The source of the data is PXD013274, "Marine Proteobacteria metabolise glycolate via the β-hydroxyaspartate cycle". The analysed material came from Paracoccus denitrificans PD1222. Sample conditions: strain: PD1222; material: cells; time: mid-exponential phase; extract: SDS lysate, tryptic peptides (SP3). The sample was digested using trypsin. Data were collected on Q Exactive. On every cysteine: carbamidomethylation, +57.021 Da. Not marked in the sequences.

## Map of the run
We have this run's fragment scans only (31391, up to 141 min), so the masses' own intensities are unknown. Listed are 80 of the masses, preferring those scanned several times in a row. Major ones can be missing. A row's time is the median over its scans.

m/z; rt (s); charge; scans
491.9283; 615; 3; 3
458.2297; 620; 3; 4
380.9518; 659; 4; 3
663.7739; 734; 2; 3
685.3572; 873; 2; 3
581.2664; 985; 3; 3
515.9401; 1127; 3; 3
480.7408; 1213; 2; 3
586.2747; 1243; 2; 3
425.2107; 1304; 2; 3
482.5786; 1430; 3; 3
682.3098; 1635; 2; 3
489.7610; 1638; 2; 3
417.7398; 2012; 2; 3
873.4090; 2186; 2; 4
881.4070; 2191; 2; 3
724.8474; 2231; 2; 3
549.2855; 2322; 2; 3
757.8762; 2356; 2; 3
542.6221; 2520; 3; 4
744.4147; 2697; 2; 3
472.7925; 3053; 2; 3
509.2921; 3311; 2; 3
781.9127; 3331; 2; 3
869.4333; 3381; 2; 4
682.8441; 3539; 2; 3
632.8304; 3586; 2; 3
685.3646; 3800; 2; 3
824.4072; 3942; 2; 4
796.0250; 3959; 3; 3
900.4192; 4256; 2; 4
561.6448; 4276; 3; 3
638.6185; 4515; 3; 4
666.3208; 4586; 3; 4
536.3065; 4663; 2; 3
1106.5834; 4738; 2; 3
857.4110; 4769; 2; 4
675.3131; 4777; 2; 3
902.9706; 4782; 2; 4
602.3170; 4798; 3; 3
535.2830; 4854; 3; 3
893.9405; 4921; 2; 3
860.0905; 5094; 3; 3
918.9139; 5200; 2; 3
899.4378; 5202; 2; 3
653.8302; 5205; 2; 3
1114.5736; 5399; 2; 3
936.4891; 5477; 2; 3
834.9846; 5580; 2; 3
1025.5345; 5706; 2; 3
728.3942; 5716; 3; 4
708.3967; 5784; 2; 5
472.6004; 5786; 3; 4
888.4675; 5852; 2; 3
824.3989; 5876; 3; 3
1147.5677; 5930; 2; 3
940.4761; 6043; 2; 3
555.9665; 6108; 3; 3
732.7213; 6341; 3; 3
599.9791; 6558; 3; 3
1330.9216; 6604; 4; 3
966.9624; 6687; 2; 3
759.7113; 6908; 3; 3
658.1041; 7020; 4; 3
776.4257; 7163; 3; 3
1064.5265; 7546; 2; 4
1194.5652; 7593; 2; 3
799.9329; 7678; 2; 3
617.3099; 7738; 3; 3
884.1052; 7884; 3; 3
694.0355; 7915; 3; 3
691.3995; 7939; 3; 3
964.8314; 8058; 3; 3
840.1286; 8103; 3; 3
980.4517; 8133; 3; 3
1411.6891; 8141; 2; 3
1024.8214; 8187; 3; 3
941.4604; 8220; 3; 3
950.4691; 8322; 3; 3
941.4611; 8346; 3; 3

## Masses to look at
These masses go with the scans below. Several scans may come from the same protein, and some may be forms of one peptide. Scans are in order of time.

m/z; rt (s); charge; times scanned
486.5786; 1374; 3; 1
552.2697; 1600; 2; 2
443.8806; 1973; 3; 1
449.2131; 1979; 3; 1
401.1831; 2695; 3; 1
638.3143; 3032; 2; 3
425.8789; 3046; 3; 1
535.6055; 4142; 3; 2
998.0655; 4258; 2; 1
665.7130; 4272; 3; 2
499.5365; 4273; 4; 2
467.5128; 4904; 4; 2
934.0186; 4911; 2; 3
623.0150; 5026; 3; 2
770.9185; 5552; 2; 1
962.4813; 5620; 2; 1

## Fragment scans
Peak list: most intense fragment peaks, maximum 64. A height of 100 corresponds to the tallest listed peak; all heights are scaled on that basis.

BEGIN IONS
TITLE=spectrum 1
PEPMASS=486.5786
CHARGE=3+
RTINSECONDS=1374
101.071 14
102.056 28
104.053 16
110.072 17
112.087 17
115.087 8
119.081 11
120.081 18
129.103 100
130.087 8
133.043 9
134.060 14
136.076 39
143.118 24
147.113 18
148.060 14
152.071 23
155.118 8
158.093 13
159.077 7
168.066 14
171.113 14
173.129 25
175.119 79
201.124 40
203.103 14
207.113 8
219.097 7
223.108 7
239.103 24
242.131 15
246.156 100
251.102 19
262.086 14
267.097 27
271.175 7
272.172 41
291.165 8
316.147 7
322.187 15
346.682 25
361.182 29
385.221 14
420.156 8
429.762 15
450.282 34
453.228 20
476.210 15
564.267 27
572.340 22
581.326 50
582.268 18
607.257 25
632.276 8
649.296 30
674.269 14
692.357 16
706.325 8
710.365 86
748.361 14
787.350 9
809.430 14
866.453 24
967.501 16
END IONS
Match: KTTCTGVEMFRK
Assignment confidence: very strong, 99%
Protein: Elongation factor Tu (tuf1, A1B002)
Peak annotations:
147.113,y1
450.282,y3
581.326,y4
291.165,y4++
710.365,y5
809.430,y6
866.453,y7
967.501,y8
564.267,y9++
649.296,b6
748.361,b7
129.103,y1-H2O
130.087,y1-NH3
692.357,y5-H2O
346.682,y5-H2O++
632.276,b6-NH3
316.147,b6-H2O++
420.156,int TCTG
102.056,imm E
104.053,imm M
112.087,imm R-NH3
120.081,imm F
133.043,imm C(cam)

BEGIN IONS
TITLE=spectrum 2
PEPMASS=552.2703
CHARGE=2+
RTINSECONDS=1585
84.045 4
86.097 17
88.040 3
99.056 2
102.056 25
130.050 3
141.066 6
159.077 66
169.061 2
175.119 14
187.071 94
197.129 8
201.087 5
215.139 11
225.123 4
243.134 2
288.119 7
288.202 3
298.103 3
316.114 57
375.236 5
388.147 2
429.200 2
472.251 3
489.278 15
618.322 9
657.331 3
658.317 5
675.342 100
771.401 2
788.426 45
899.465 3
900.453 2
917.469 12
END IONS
Match: DAEIGENSIR
Assignment confidence: very strong, 99%
Protein: Elongation factor Tu (tuf1, A1B002)
Peak annotations:
175.119,y1
288.202,y2
375.236,y3
489.278,y4
618.322,y5
675.342,y6
788.426,y7
917.469,y8
187.071,b2
316.114,b3
429.200,b4
472.251,y4-NH3
657.331,y6-H2O
658.317,y6-NH3
771.401,y7-NH3
899.465,y8-H2O
169.061,b2-H2O
298.103,b3-H2O
88.040,a1
159.077,a2
288.119,a3
201.087,int AE
215.139,int EI-CO
225.123,int EI-H2O
243.134,int EI
388.147,int GENS
84.045,imm E-H2O
86.097,imm L/I
102.056,imm E

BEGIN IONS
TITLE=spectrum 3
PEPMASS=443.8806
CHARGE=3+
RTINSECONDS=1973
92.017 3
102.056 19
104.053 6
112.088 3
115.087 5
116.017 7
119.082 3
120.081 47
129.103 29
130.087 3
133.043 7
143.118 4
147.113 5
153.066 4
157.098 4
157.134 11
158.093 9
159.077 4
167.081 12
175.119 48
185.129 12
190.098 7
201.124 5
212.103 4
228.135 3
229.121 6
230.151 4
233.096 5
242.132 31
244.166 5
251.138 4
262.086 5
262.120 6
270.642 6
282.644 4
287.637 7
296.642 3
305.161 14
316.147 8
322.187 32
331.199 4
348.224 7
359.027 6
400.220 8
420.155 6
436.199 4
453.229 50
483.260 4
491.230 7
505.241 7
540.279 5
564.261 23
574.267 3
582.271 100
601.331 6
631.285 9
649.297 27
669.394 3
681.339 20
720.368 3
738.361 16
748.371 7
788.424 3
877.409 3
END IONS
Against scan 1, this peptide measures about 128.09 Da lighter. Shared peaks include scan 1's b6 and b7. Moved by the same mass: scan 1's y3 to 322.187 (y2 here), y4 to 453.229 (y3 here), y5 to 582.271 (y4 here), y6 to 681.339 (y5 here), y7 to 738.361 (y6 here).
Match: KTTCTGVEMFR
Assignment confidence: very strong, 99%
Protein: Elongation factor Tu (tuf1, A1B002)
Peak annotations:
175.119,y1
322.187,y2
453.229,y3
582.271,y4
681.339,y5
738.361,y6
230.151,b2
331.199,b3
491.230,b4
296.642,b5++
649.297,b6
748.371,b7
877.409,b8
158.093,y1-NH3
305.161,y2-NH3
436.199,y3-NH3
564.261,y4-H2O
157.098,b3-H2O++
574.267,b5-H2O
287.637,b5-H2O++
631.285,b6-H2O
316.147,b6-H2O++
720.368,a7
159.077,int TG
201.124,int VE-CO
229.121,int VE
262.086,int TC
420.155,int TCTG
102.056,imm E
104.053,imm M
112.088,imm R-NH3
120.081,imm F
133.043,imm C(cam)

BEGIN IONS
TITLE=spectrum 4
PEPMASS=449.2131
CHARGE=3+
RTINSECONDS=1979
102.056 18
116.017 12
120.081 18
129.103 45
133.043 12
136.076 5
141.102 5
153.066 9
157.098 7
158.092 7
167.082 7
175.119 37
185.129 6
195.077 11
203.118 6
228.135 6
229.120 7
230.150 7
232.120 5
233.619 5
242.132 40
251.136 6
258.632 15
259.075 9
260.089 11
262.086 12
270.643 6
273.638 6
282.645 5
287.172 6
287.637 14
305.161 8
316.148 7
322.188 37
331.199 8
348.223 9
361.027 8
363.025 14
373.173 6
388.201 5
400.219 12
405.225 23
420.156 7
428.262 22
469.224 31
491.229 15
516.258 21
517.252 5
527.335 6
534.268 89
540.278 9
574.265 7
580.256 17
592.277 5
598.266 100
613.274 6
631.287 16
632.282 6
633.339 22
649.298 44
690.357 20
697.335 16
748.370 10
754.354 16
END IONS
Against scan 3, the neutral mass is about 16.00 Da heavier. Recurring here: that scan's b2, b3, b4, b6, b7, y1 and y2. Moved by the same mass: scan 3's y3 to 469.224, y4 to 598.266, y5 to 697.335, y6 to 754.354.
Match: KTTCTGVEM(ox)FR
Assignment confidence: very strong, 99%
Protein: Elongation factor Tu (tuf1, A1B002)
Peak annotations:
175.119,y1
322.188,y2
469.224,y3
598.266,y4
697.335,y5
754.354,y6
230.150,b2
331.199,b3
491.229,b4
592.277,b5
649.298,b6
748.370,b7
158.092,y1-NH3
305.161,y2-NH3
405.225,y3-CH4SO
534.268,y4-CH4SO
580.256,y4-H2O
633.339,y5-CH4SO
690.357,y6-CH4SO
157.098,b3-H2O++
574.265,b5-H2O
287.637,b5-H2O++
631.287,b6-H2O
316.148,b6-H2O++
229.120,int VE
262.086,int TC
420.156,int TCTG
102.056,imm E
120.081,imm F
133.043,imm C(cam)

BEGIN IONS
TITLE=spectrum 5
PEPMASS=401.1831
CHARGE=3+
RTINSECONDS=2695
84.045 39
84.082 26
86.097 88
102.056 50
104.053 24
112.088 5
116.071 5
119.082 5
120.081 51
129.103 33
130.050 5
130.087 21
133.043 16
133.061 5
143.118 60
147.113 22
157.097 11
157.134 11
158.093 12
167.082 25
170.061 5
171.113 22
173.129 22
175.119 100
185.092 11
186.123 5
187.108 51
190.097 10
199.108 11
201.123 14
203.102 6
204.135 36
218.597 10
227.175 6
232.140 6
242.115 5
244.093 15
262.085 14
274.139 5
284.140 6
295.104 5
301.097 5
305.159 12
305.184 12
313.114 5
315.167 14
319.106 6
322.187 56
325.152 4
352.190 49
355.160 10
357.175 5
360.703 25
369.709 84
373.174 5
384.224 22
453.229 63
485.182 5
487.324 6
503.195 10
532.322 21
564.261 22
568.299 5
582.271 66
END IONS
Compared with scan 3, this peptide measures about 128.09 Da lighter. Shared peaks include that scan's y1, y2, y3 and y4. Moved by the same mass: scan 3's b3 to 203.102 (b2 here).
Match: TTCTGVEMFR
Assignment confidence: very strong, 99%
Protein: Elongation factor Tu (tuf1, A1B002)
Peak annotations:
175.119,y1
322.187,y2
453.229,y3
582.271,y4
203.102,b2
158.093,y1-NH3
305.159,y2-NH3
564.261,y4-H2O
185.092,b2-H2O
503.195,b5-H2O
301.097,int CTG-H2O
319.106,int CTG
84.045,imm E-H2O
102.056,imm E
104.053,imm M
112.088,imm R-NH3
120.081,imm F
133.043,imm C(cam)

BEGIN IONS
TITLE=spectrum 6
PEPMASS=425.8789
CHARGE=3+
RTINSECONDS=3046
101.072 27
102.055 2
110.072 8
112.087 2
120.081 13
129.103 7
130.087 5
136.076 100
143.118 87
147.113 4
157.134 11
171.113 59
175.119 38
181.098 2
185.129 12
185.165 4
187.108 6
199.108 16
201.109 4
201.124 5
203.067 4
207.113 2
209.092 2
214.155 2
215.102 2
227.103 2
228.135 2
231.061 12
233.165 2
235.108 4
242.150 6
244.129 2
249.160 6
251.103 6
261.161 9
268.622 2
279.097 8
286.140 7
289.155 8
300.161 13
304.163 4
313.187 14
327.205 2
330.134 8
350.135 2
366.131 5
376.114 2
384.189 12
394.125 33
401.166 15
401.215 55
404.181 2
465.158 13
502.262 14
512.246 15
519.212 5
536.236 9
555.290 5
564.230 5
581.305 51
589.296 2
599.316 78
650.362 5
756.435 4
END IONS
Match: AVDDYIPTPER
Assignment confidence: very strong, 99%
Protein: Elongation factor Tu (tuf1, A1B002)
Peak annotations:
175.119,y1
304.163,y2
401.215,y3
201.109,y3++
502.262,y4
599.316,y5
300.161,y5++
171.113,b2
286.140,b3
401.166,b4
564.230,b5
384.189,y3-NH3
581.305,y5-H2O
143.118,a2
536.236,a5
181.098,int PT-H2O
187.108,int VD-CO
199.108,int PT
203.067,int DD-CO
209.092,int PE-H2O
215.102,int VD
227.103,int PE
231.061,int DD
251.103,int DY-CO
279.097,int DY
394.125,int DDY
102.055,imm E
112.087,imm R-NH3
136.076,imm Y

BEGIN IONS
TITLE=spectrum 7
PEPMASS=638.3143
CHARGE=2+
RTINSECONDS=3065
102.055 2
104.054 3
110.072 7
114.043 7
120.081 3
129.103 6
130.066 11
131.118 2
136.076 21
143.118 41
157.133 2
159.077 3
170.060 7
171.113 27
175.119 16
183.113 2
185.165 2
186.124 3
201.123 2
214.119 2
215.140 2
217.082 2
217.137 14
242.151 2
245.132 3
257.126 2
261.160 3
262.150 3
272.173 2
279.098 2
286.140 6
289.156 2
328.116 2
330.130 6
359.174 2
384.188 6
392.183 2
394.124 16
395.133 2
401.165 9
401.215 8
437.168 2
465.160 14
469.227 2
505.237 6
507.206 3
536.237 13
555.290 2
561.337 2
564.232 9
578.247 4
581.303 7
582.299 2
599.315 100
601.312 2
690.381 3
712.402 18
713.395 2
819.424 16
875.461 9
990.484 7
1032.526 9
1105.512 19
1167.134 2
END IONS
Same neutral mass as scan 6, in a different charge state and at about the same time. Recurring here: scan 6's b2, b3, b4, b5, y1, y3 and y5.
Match: AVDDYIPTPER
Assignment confidence: very strong, 99%
Protein: Elongation factor Tu (tuf1, A1B002)
Peak annotations:
175.119,y1
401.215,y3
599.315,y5
712.402,y6
875.461,y7
990.484,y8
1105.512,y9
171.113,b2
286.140,b3
401.165,b4
564.232,b5
384.188,y3-NH3
581.303,y5-H2O
143.118,a2
536.237,a5
279.098,int DY
330.130,int VDD
392.183,int DYI
394.124,int DDY
507.206,int DDYI
102.055,imm E
136.076,imm Y

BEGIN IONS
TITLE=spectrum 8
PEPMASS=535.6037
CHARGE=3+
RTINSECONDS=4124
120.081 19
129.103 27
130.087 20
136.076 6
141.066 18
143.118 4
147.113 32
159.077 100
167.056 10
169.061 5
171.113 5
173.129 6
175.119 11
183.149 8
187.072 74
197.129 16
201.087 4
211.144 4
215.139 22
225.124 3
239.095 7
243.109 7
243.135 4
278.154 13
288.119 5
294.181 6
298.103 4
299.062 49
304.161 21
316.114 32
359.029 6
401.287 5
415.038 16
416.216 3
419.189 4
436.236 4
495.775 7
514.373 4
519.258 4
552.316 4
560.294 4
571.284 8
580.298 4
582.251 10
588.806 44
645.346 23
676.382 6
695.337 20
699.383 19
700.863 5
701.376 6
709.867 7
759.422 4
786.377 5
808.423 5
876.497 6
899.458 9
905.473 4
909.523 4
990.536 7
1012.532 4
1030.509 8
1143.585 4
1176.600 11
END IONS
Compared with scan 2, the neutral mass is about 501.26 Da heavier. Shared peaks include scan 2's b2 and b3. Shifted by that mass: that scan's y1 to 676.382 (y5 here), y3 to 876.497 (y7 here), y4 to 990.536 (y8 here), y6 to 1176.600 (y10 here).
Match: DAEIGENSIRELMK
Assignment confidence: very strong, 99%
Protein: Elongation factor Tu (tuf1, A1B002)
Peak annotations:
147.113,y1
278.154,y2
676.382,y5
876.497,y7
990.536,y8
495.775,y8++
560.294,y9++
1176.600,y10
588.806,y10++
645.346,y11++
709.867,y12++
187.072,b2
316.114,b3
129.103,y1-H2O
130.087,y1-NH3
580.298,y10-NH3++
700.863,y12-H2O++
169.061,b2-H2O
298.103,b3-H2O
159.077,a2
288.119,a3
143.118,int IG-CO
171.113,int IG
201.087,int AE
215.139,int EI-CO
225.124,int EI-H2O
243.135,int EI
Probably co-isolated: KPPTGAFPILYDER, charge 3, m/z 535.29; its peaks: y1 175.119, y2 304.161, y3 419.189, b6 552.316, y4 582.251, y5 695.337, b7 699.383, y6 808.423, y7 905.473, b9 909.523

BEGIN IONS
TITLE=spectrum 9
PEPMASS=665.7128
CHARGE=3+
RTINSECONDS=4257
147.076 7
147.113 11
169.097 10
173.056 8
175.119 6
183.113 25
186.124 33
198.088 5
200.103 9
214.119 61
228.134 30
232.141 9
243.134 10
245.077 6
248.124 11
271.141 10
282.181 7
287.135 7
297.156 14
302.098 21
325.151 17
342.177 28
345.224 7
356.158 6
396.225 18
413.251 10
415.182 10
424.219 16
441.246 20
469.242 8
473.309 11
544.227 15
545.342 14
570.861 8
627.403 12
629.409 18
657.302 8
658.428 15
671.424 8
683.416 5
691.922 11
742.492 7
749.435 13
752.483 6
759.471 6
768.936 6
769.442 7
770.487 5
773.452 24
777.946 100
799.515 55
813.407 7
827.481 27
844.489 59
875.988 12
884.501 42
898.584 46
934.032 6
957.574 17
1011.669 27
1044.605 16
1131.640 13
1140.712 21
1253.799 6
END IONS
Match: GAVNVGDELEIVGIRPTKK
Assignment confidence: very strong, 99%
Protein: Elongation factor Tu (tuf1, A1B002)
Peak annotations:
147.113,y1
473.309,y4
629.409,y5
742.492,y6
799.515,y7
898.584,y8
1011.669,y9
1140.712,y10
570.861,y10++
1253.799,y11
627.403,y11++
691.922,y12++
749.435,y13++
777.946,y14++
827.481,y15++
884.501,y16++
934.032,y17++
228.134,b3
342.177,b4
441.246,b5
768.936,y14-H2O++
875.988,y16-NH3++
325.151,b4-NH3
424.219,b5-NH3
413.251,a5
173.056,int GD
186.124,int VN-CO
214.119,int VN
243.134,int EL
245.077,int DE
271.141,int NVG
302.098,int GDE
415.182,int GDEL
769.442,y14-H2O++ 13C

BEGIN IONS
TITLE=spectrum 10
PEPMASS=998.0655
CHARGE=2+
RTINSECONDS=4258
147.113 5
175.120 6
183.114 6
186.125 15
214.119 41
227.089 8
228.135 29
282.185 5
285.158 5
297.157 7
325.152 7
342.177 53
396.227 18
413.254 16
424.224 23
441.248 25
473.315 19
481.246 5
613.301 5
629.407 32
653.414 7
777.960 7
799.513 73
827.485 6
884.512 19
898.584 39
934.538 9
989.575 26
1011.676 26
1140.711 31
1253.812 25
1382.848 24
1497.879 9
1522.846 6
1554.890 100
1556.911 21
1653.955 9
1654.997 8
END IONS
Same neutral mass as scan 9, in a different charge state and at about the same time. Shared peaks include that scan's y7, y8, y9, y10, y11, y14++, y15++ and y16++.
Match: GAVNVGDELEIVGIRPTKK
Assignment confidence: very strong, 99%
Protein: Elongation factor Tu (tuf1, A1B002)
Peak annotations:
147.113,y1
473.315,y4
629.407,y5
799.513,y7
898.584,y8
1011.676,y9
1140.711,y10
1253.812,y11
1382.848,y12
1497.879,y13
1554.890,y14
777.960,y14++
1653.955,y15
827.485,y15++
884.512,y16++
228.135,b3
342.177,b4
441.248,b5
613.301,b7
1522.846,b15
325.152,b4-NH3
424.224,b5-NH3
481.246,b6-NH3
413.254,a5
989.575,p-NH3++
186.125,int VN-CO
214.119,int VN
285.158,int AVN

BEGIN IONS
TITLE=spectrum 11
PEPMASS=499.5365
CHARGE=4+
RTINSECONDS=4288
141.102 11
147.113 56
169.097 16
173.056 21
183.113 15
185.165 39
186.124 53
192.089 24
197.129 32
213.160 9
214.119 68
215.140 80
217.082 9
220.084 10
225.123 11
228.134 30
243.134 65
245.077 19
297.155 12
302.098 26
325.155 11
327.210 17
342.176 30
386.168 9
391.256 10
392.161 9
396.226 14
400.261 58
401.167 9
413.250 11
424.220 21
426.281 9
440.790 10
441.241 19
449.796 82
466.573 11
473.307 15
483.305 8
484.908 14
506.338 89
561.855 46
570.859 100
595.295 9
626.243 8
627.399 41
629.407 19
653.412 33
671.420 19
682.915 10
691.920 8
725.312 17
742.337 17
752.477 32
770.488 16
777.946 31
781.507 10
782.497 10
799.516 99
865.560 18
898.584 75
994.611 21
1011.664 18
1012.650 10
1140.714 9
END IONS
Same neutral mass as scan 9, in a different charge state. Shared peaks include that scan's y7, y8, y9, y10, y10++, y11++, y12++ and y14++.
Match: GAVNVGDELEIVGIRPTKK
Assignment confidence: very strong, 99%
Protein: Elongation factor Tu (tuf1, A1B002)
Peak annotations:
147.113,y1
473.307,y4
629.407,y5
799.516,y7
400.261,y7++
898.584,y8
449.796,y8++
1011.664,y9
506.338,y9++
1140.714,y10
570.859,y10++
627.399,y11++
691.920,y12++
777.946,y14++
228.134,b3
342.176,b4
742.337,b8
781.507,y7-H2O
391.256,y7-H2O++
440.790,y8-H2O++
561.855,y10-H2O++
682.915,y12-H2O++
424.220,b5-NH3
725.312,b8-NH3
173.056,int GD
185.165,int IV-CO
186.124,int VN-CO
213.160,int IV
214.119,int VN
215.140,int EL-CO
217.082,int DE-CO
225.123,int EL-H2O
243.134,int EL
245.077,int DE
302.098,int GDE
386.168,int NVGD
401.167,int VGDE
426.281,int VGIR
483.305,int RPTK

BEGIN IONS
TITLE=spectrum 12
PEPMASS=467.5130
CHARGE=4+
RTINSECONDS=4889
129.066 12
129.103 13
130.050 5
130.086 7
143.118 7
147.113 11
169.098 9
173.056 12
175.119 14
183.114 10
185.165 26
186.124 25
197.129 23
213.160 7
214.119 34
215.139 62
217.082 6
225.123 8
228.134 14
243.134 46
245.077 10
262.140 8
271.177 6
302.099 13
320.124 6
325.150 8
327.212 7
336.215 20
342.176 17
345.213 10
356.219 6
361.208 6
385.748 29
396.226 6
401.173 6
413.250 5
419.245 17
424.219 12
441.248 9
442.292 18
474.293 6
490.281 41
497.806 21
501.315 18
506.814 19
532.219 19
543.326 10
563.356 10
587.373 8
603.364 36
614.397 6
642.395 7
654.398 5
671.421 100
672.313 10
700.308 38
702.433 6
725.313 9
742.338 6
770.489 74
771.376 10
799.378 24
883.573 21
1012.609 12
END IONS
Against scan 10, the neutral mass is about 128.09 Da lighter. The peaks in common include scan 10's b3, b4, b5 and y1. Shifted by that mass: that scan's y4 to 345.213 (y3 here), y5 to 501.315 (y4 here), y7 to 671.421 (y6 here), y8 to 770.489 (y7 here), y9 to 883.573 (y8 here).
Match: GAVNVGDELEIVGIRPTK
Assignment confidence: very strong, 99%
Protein: Elongation factor Tu (tuf1, A1B002)
Peak annotations:
147.113,y1
345.213,y3
501.315,y4
614.397,y5
671.421,y6
336.215,y6++
770.489,y7
385.748,y7++
883.573,y8
442.292,y8++
1012.609,y9
506.814,y9++
563.356,y10++
129.066,b2
228.134,b3
342.176,b4
441.248,b5
742.338,b8
129.103,y1-H2O
130.086,y1-NH3
654.398,y6-NH3
327.212,y6-H2O++
497.806,y9-H2O++
325.150,b4-NH3
424.219,b5-NH3
725.313,b8-NH3
413.250,a5
173.056,int GD
185.165,int IV-CO
186.124,int VN-CO
213.160,int IV
214.119,int VN
215.139,int EL-CO
217.082,int DE-CO
225.123,int EL-H2O
243.134,int EL
245.077,int DE
302.099,int GDE
356.219,int LEI
Probably co-isolated: ERDMPAVLAMIR, charge 3, m/z 467.92; its peaks: y1 175.119, y3 419.245, y4 490.281, b4 532.219, y5 603.364, b6 700.308, y6 702.433, b7 799.378

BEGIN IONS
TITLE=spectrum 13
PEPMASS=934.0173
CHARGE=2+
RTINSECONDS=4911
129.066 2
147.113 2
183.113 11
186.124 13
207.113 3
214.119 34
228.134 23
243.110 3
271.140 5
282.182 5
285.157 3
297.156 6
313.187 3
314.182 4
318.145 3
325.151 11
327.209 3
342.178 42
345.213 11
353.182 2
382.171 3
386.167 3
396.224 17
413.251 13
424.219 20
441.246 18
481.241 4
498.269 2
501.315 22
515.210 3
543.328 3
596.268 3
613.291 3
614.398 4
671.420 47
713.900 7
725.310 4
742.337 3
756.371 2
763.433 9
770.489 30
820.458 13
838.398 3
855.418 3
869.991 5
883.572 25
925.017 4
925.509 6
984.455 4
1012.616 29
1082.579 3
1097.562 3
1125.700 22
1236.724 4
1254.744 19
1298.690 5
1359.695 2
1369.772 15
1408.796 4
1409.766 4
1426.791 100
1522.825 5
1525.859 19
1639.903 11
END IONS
The same neutral mass as scan 12, in a different charge state and at about the same time. The peaks in common include scan 12's y1, y3, y4, y5, y6, y7, y8 and y9.
Match: GAVNVGDELEIVGIRPTK
Assignment confidence: very strong, 99%
Protein: Elongation factor Tu (tuf1, A1B002)
Peak annotations:
147.113,y1
345.213,y3
501.315,y4
614.398,y5
671.420,y6
770.489,y7
883.572,y8
1012.616,y9
1125.700,y10
1254.744,y11
1369.772,y12
1426.791,y13
713.900,y13++
1525.859,y14
763.433,y14++
1639.903,y15
820.458,y15++
869.991,y16++
129.066,b2
228.134,b3
342.178,b4
441.246,b5
498.269,b6
613.291,b7
742.337,b8
855.418,b9
984.455,b10
1522.825,b15
1236.724,y11-H2O
1409.766,y13-NH3
325.151,b4-NH3
424.219,b5-NH3
481.241,b6-NH3
596.268,b7-NH3
725.310,b8-NH3
838.398,b9-NH3
314.182,a4
413.251,a5
925.017,p-H2O++
925.509,p-NH3++
186.124,int VN-CO
214.119,int VN
271.140,int NVG
285.157,int AVN
313.187,int VNV
386.167,int NVGD

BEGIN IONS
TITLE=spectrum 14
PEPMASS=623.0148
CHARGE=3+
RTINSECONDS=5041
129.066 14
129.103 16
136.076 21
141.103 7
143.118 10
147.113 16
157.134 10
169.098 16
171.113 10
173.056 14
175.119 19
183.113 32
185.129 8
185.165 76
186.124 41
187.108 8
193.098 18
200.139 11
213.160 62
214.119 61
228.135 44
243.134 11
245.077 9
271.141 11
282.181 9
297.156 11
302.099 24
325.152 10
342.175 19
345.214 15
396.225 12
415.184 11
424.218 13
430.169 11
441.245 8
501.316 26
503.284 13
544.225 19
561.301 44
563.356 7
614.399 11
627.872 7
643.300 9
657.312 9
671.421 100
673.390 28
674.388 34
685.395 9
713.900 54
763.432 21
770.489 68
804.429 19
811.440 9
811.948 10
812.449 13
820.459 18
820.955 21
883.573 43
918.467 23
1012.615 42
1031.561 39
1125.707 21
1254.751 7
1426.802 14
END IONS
Same neutral mass as scan 12, at another charge, but 3 min later. Shared peaks include that scan's y3, y4, y5, y6, y7, y8, y9 and y10++.
Match: GAVNVGDELEIVGIRPTK
Assignment confidence: very strong, 99%
Protein: Elongation factor Tu (tuf1, A1B002)
Peak annotations:
147.113,y1
345.214,y3
501.316,y4
614.399,y5
671.421,y6
770.489,y7
883.573,y8
1012.615,y9
1125.707,y10
563.356,y10++
1254.751,y11
627.872,y11++
685.395,y12++
1426.802,y13
713.900,y13++
763.432,y14++
820.459,y15++
129.066,b2
228.135,b3
342.175,b4
441.245,b5
129.103,y1-H2O
811.440,y15-H2O++
811.948,y15-NH3++
325.152,b4-NH3
424.218,b5-NH3
200.139,a3
143.118,int AV-CO
171.113,int AV
173.056,int GD
185.165,int IV-CO
186.124,int VN-CO
213.160,int IV
214.119,int VN
243.134,int EL
245.077,int DE
271.141,int NVG
302.099,int GDE
415.184,int GDEL
812.449,y15-NH3++ 13C
820.955,y15++ 13C

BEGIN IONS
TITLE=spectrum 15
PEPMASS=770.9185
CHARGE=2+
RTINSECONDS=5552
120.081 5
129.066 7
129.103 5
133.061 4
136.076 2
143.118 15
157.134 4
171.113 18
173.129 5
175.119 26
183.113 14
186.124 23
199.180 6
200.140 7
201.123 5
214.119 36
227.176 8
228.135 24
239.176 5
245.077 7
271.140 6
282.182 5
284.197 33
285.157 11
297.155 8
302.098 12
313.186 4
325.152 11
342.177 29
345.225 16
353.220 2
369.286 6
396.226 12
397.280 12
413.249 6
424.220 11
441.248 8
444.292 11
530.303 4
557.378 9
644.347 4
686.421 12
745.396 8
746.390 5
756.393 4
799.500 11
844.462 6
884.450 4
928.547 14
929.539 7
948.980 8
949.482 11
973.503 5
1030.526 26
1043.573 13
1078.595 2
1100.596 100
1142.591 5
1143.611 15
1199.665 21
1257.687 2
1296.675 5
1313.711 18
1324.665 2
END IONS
Relative to scan 13, this peptide measures about 326.20 Da lighter. The peaks in common include scan 13's b2, b3, b4 and b5. Shifted by that mass: that scan's y4 to 175.119 (y1 here), y6 to 345.225 (y3 here), y7 to 444.292 (y4 here), y8 to 557.378 (y5 here), y9 to 686.421 (y6 here).
Match: GAVNVGDELEIVGIR
Assignment confidence: very strong, 99%
Protein: Elongation factor Tu (tuf1, A1B002)
Peak annotations:
175.119,y1
345.225,y3
444.292,y4
557.378,y5
686.421,y6
799.500,y7
928.547,y8
1043.573,y9
1100.596,y10
1199.665,y11
1313.711,y12
129.066,b2
228.135,b3
342.177,b4
441.248,b5
1296.675,y12-NH3
325.152,b4-NH3
424.220,b5-NH3
200.140,a3
413.249,a5
186.124,int VN-CO
214.119,int VN
245.077,int DE
271.140,int NVG
285.157,int AVN
302.098,int GDE
313.186,int VNV
Probably co-isolated: AVLLLGEVTNGALNR, charge 2, m/z 770.45; its peaks: b2 171.113, b3 284.197, b4 397.280, y5 530.303, y6 644.347, y7 745.396, y8 844.462, y9 973.503, y10 1030.526, y11 1143.611

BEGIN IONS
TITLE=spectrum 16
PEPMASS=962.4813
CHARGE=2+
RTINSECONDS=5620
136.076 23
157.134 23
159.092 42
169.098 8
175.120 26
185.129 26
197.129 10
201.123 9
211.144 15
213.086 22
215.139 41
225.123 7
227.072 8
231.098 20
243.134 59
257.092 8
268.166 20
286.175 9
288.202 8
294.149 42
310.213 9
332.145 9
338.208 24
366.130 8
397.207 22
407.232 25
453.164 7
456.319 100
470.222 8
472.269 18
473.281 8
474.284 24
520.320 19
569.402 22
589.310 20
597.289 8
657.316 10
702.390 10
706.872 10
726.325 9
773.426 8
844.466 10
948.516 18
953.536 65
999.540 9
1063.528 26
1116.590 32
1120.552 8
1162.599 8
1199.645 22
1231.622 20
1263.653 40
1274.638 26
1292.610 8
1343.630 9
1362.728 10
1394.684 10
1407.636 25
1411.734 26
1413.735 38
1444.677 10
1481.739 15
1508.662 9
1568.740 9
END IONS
Match: ELLSSYDYPGDDIPIVK
Assignment confidence: very strong, 99%
Protein: Elongation factor Tu (tuf1, A1B002)
Peak annotations:
456.319,y4
569.402,y5
953.536,y9
1116.590,y10
1231.622,y11
1394.684,y12
1568.740,y14
243.134,b2
225.123,b2-H2O
338.208,b3-H2O
215.139,a2
310.213,int PIV
366.130,int SYD
453.164,int SSYD
136.076,imm Y
Probably co-isolated: WSGTEVTVDGEELLIM(ox)K, charge 2, m/z 961.98; its peaks: y2 294.149, y3 407.232, y4 520.320, y9 1063.528, y10 1162.599, y11 1263.653, y12 1362.728

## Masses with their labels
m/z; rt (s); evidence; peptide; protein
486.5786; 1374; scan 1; KTTCTGVEMFRK; tuf1
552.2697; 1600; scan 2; DAEIGENSIR; tuf1
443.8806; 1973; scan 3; KTTCTGVEMFR; tuf1
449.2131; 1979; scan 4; KTTCTGVEM(ox)FR; tuf1
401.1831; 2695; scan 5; TTCTGVEMFR; tuf1
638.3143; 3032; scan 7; AVDDYIPTPER; tuf1
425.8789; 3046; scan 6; AVDDYIPTPER; tuf1
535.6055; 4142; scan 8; DAEIGENSIRELMK; tuf1
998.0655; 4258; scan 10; GAVNVGDELEIVGIRPTKK; tuf1
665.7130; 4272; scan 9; GAVNVGDELEIVGIRPTKK; tuf1
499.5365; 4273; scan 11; GAVNVGDELEIVGIRPTKK; tuf1
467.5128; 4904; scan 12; GAVNVGDELEIVGIRPTK; tuf1
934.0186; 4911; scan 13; GAVNVGDELEIVGIRPTK; tuf1
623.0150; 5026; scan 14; GAVNVGDELEIVGIRPTK; tuf1
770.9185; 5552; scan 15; GAVNVGDELEIVGIR; tuf1
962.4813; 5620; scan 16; ELLSSYDYPGDDIPIVK; tuf1

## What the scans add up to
- Scans 1, 2, 3, 4, 5, 6, 7, 8, 9, 10, 11, 12, 13, 14, 15 and 16: 10 peptides of Elongation factor Tu (tuf1, A1B002). These scans cover residues 151-167, 178-202 and 232-261 of its 391 residues.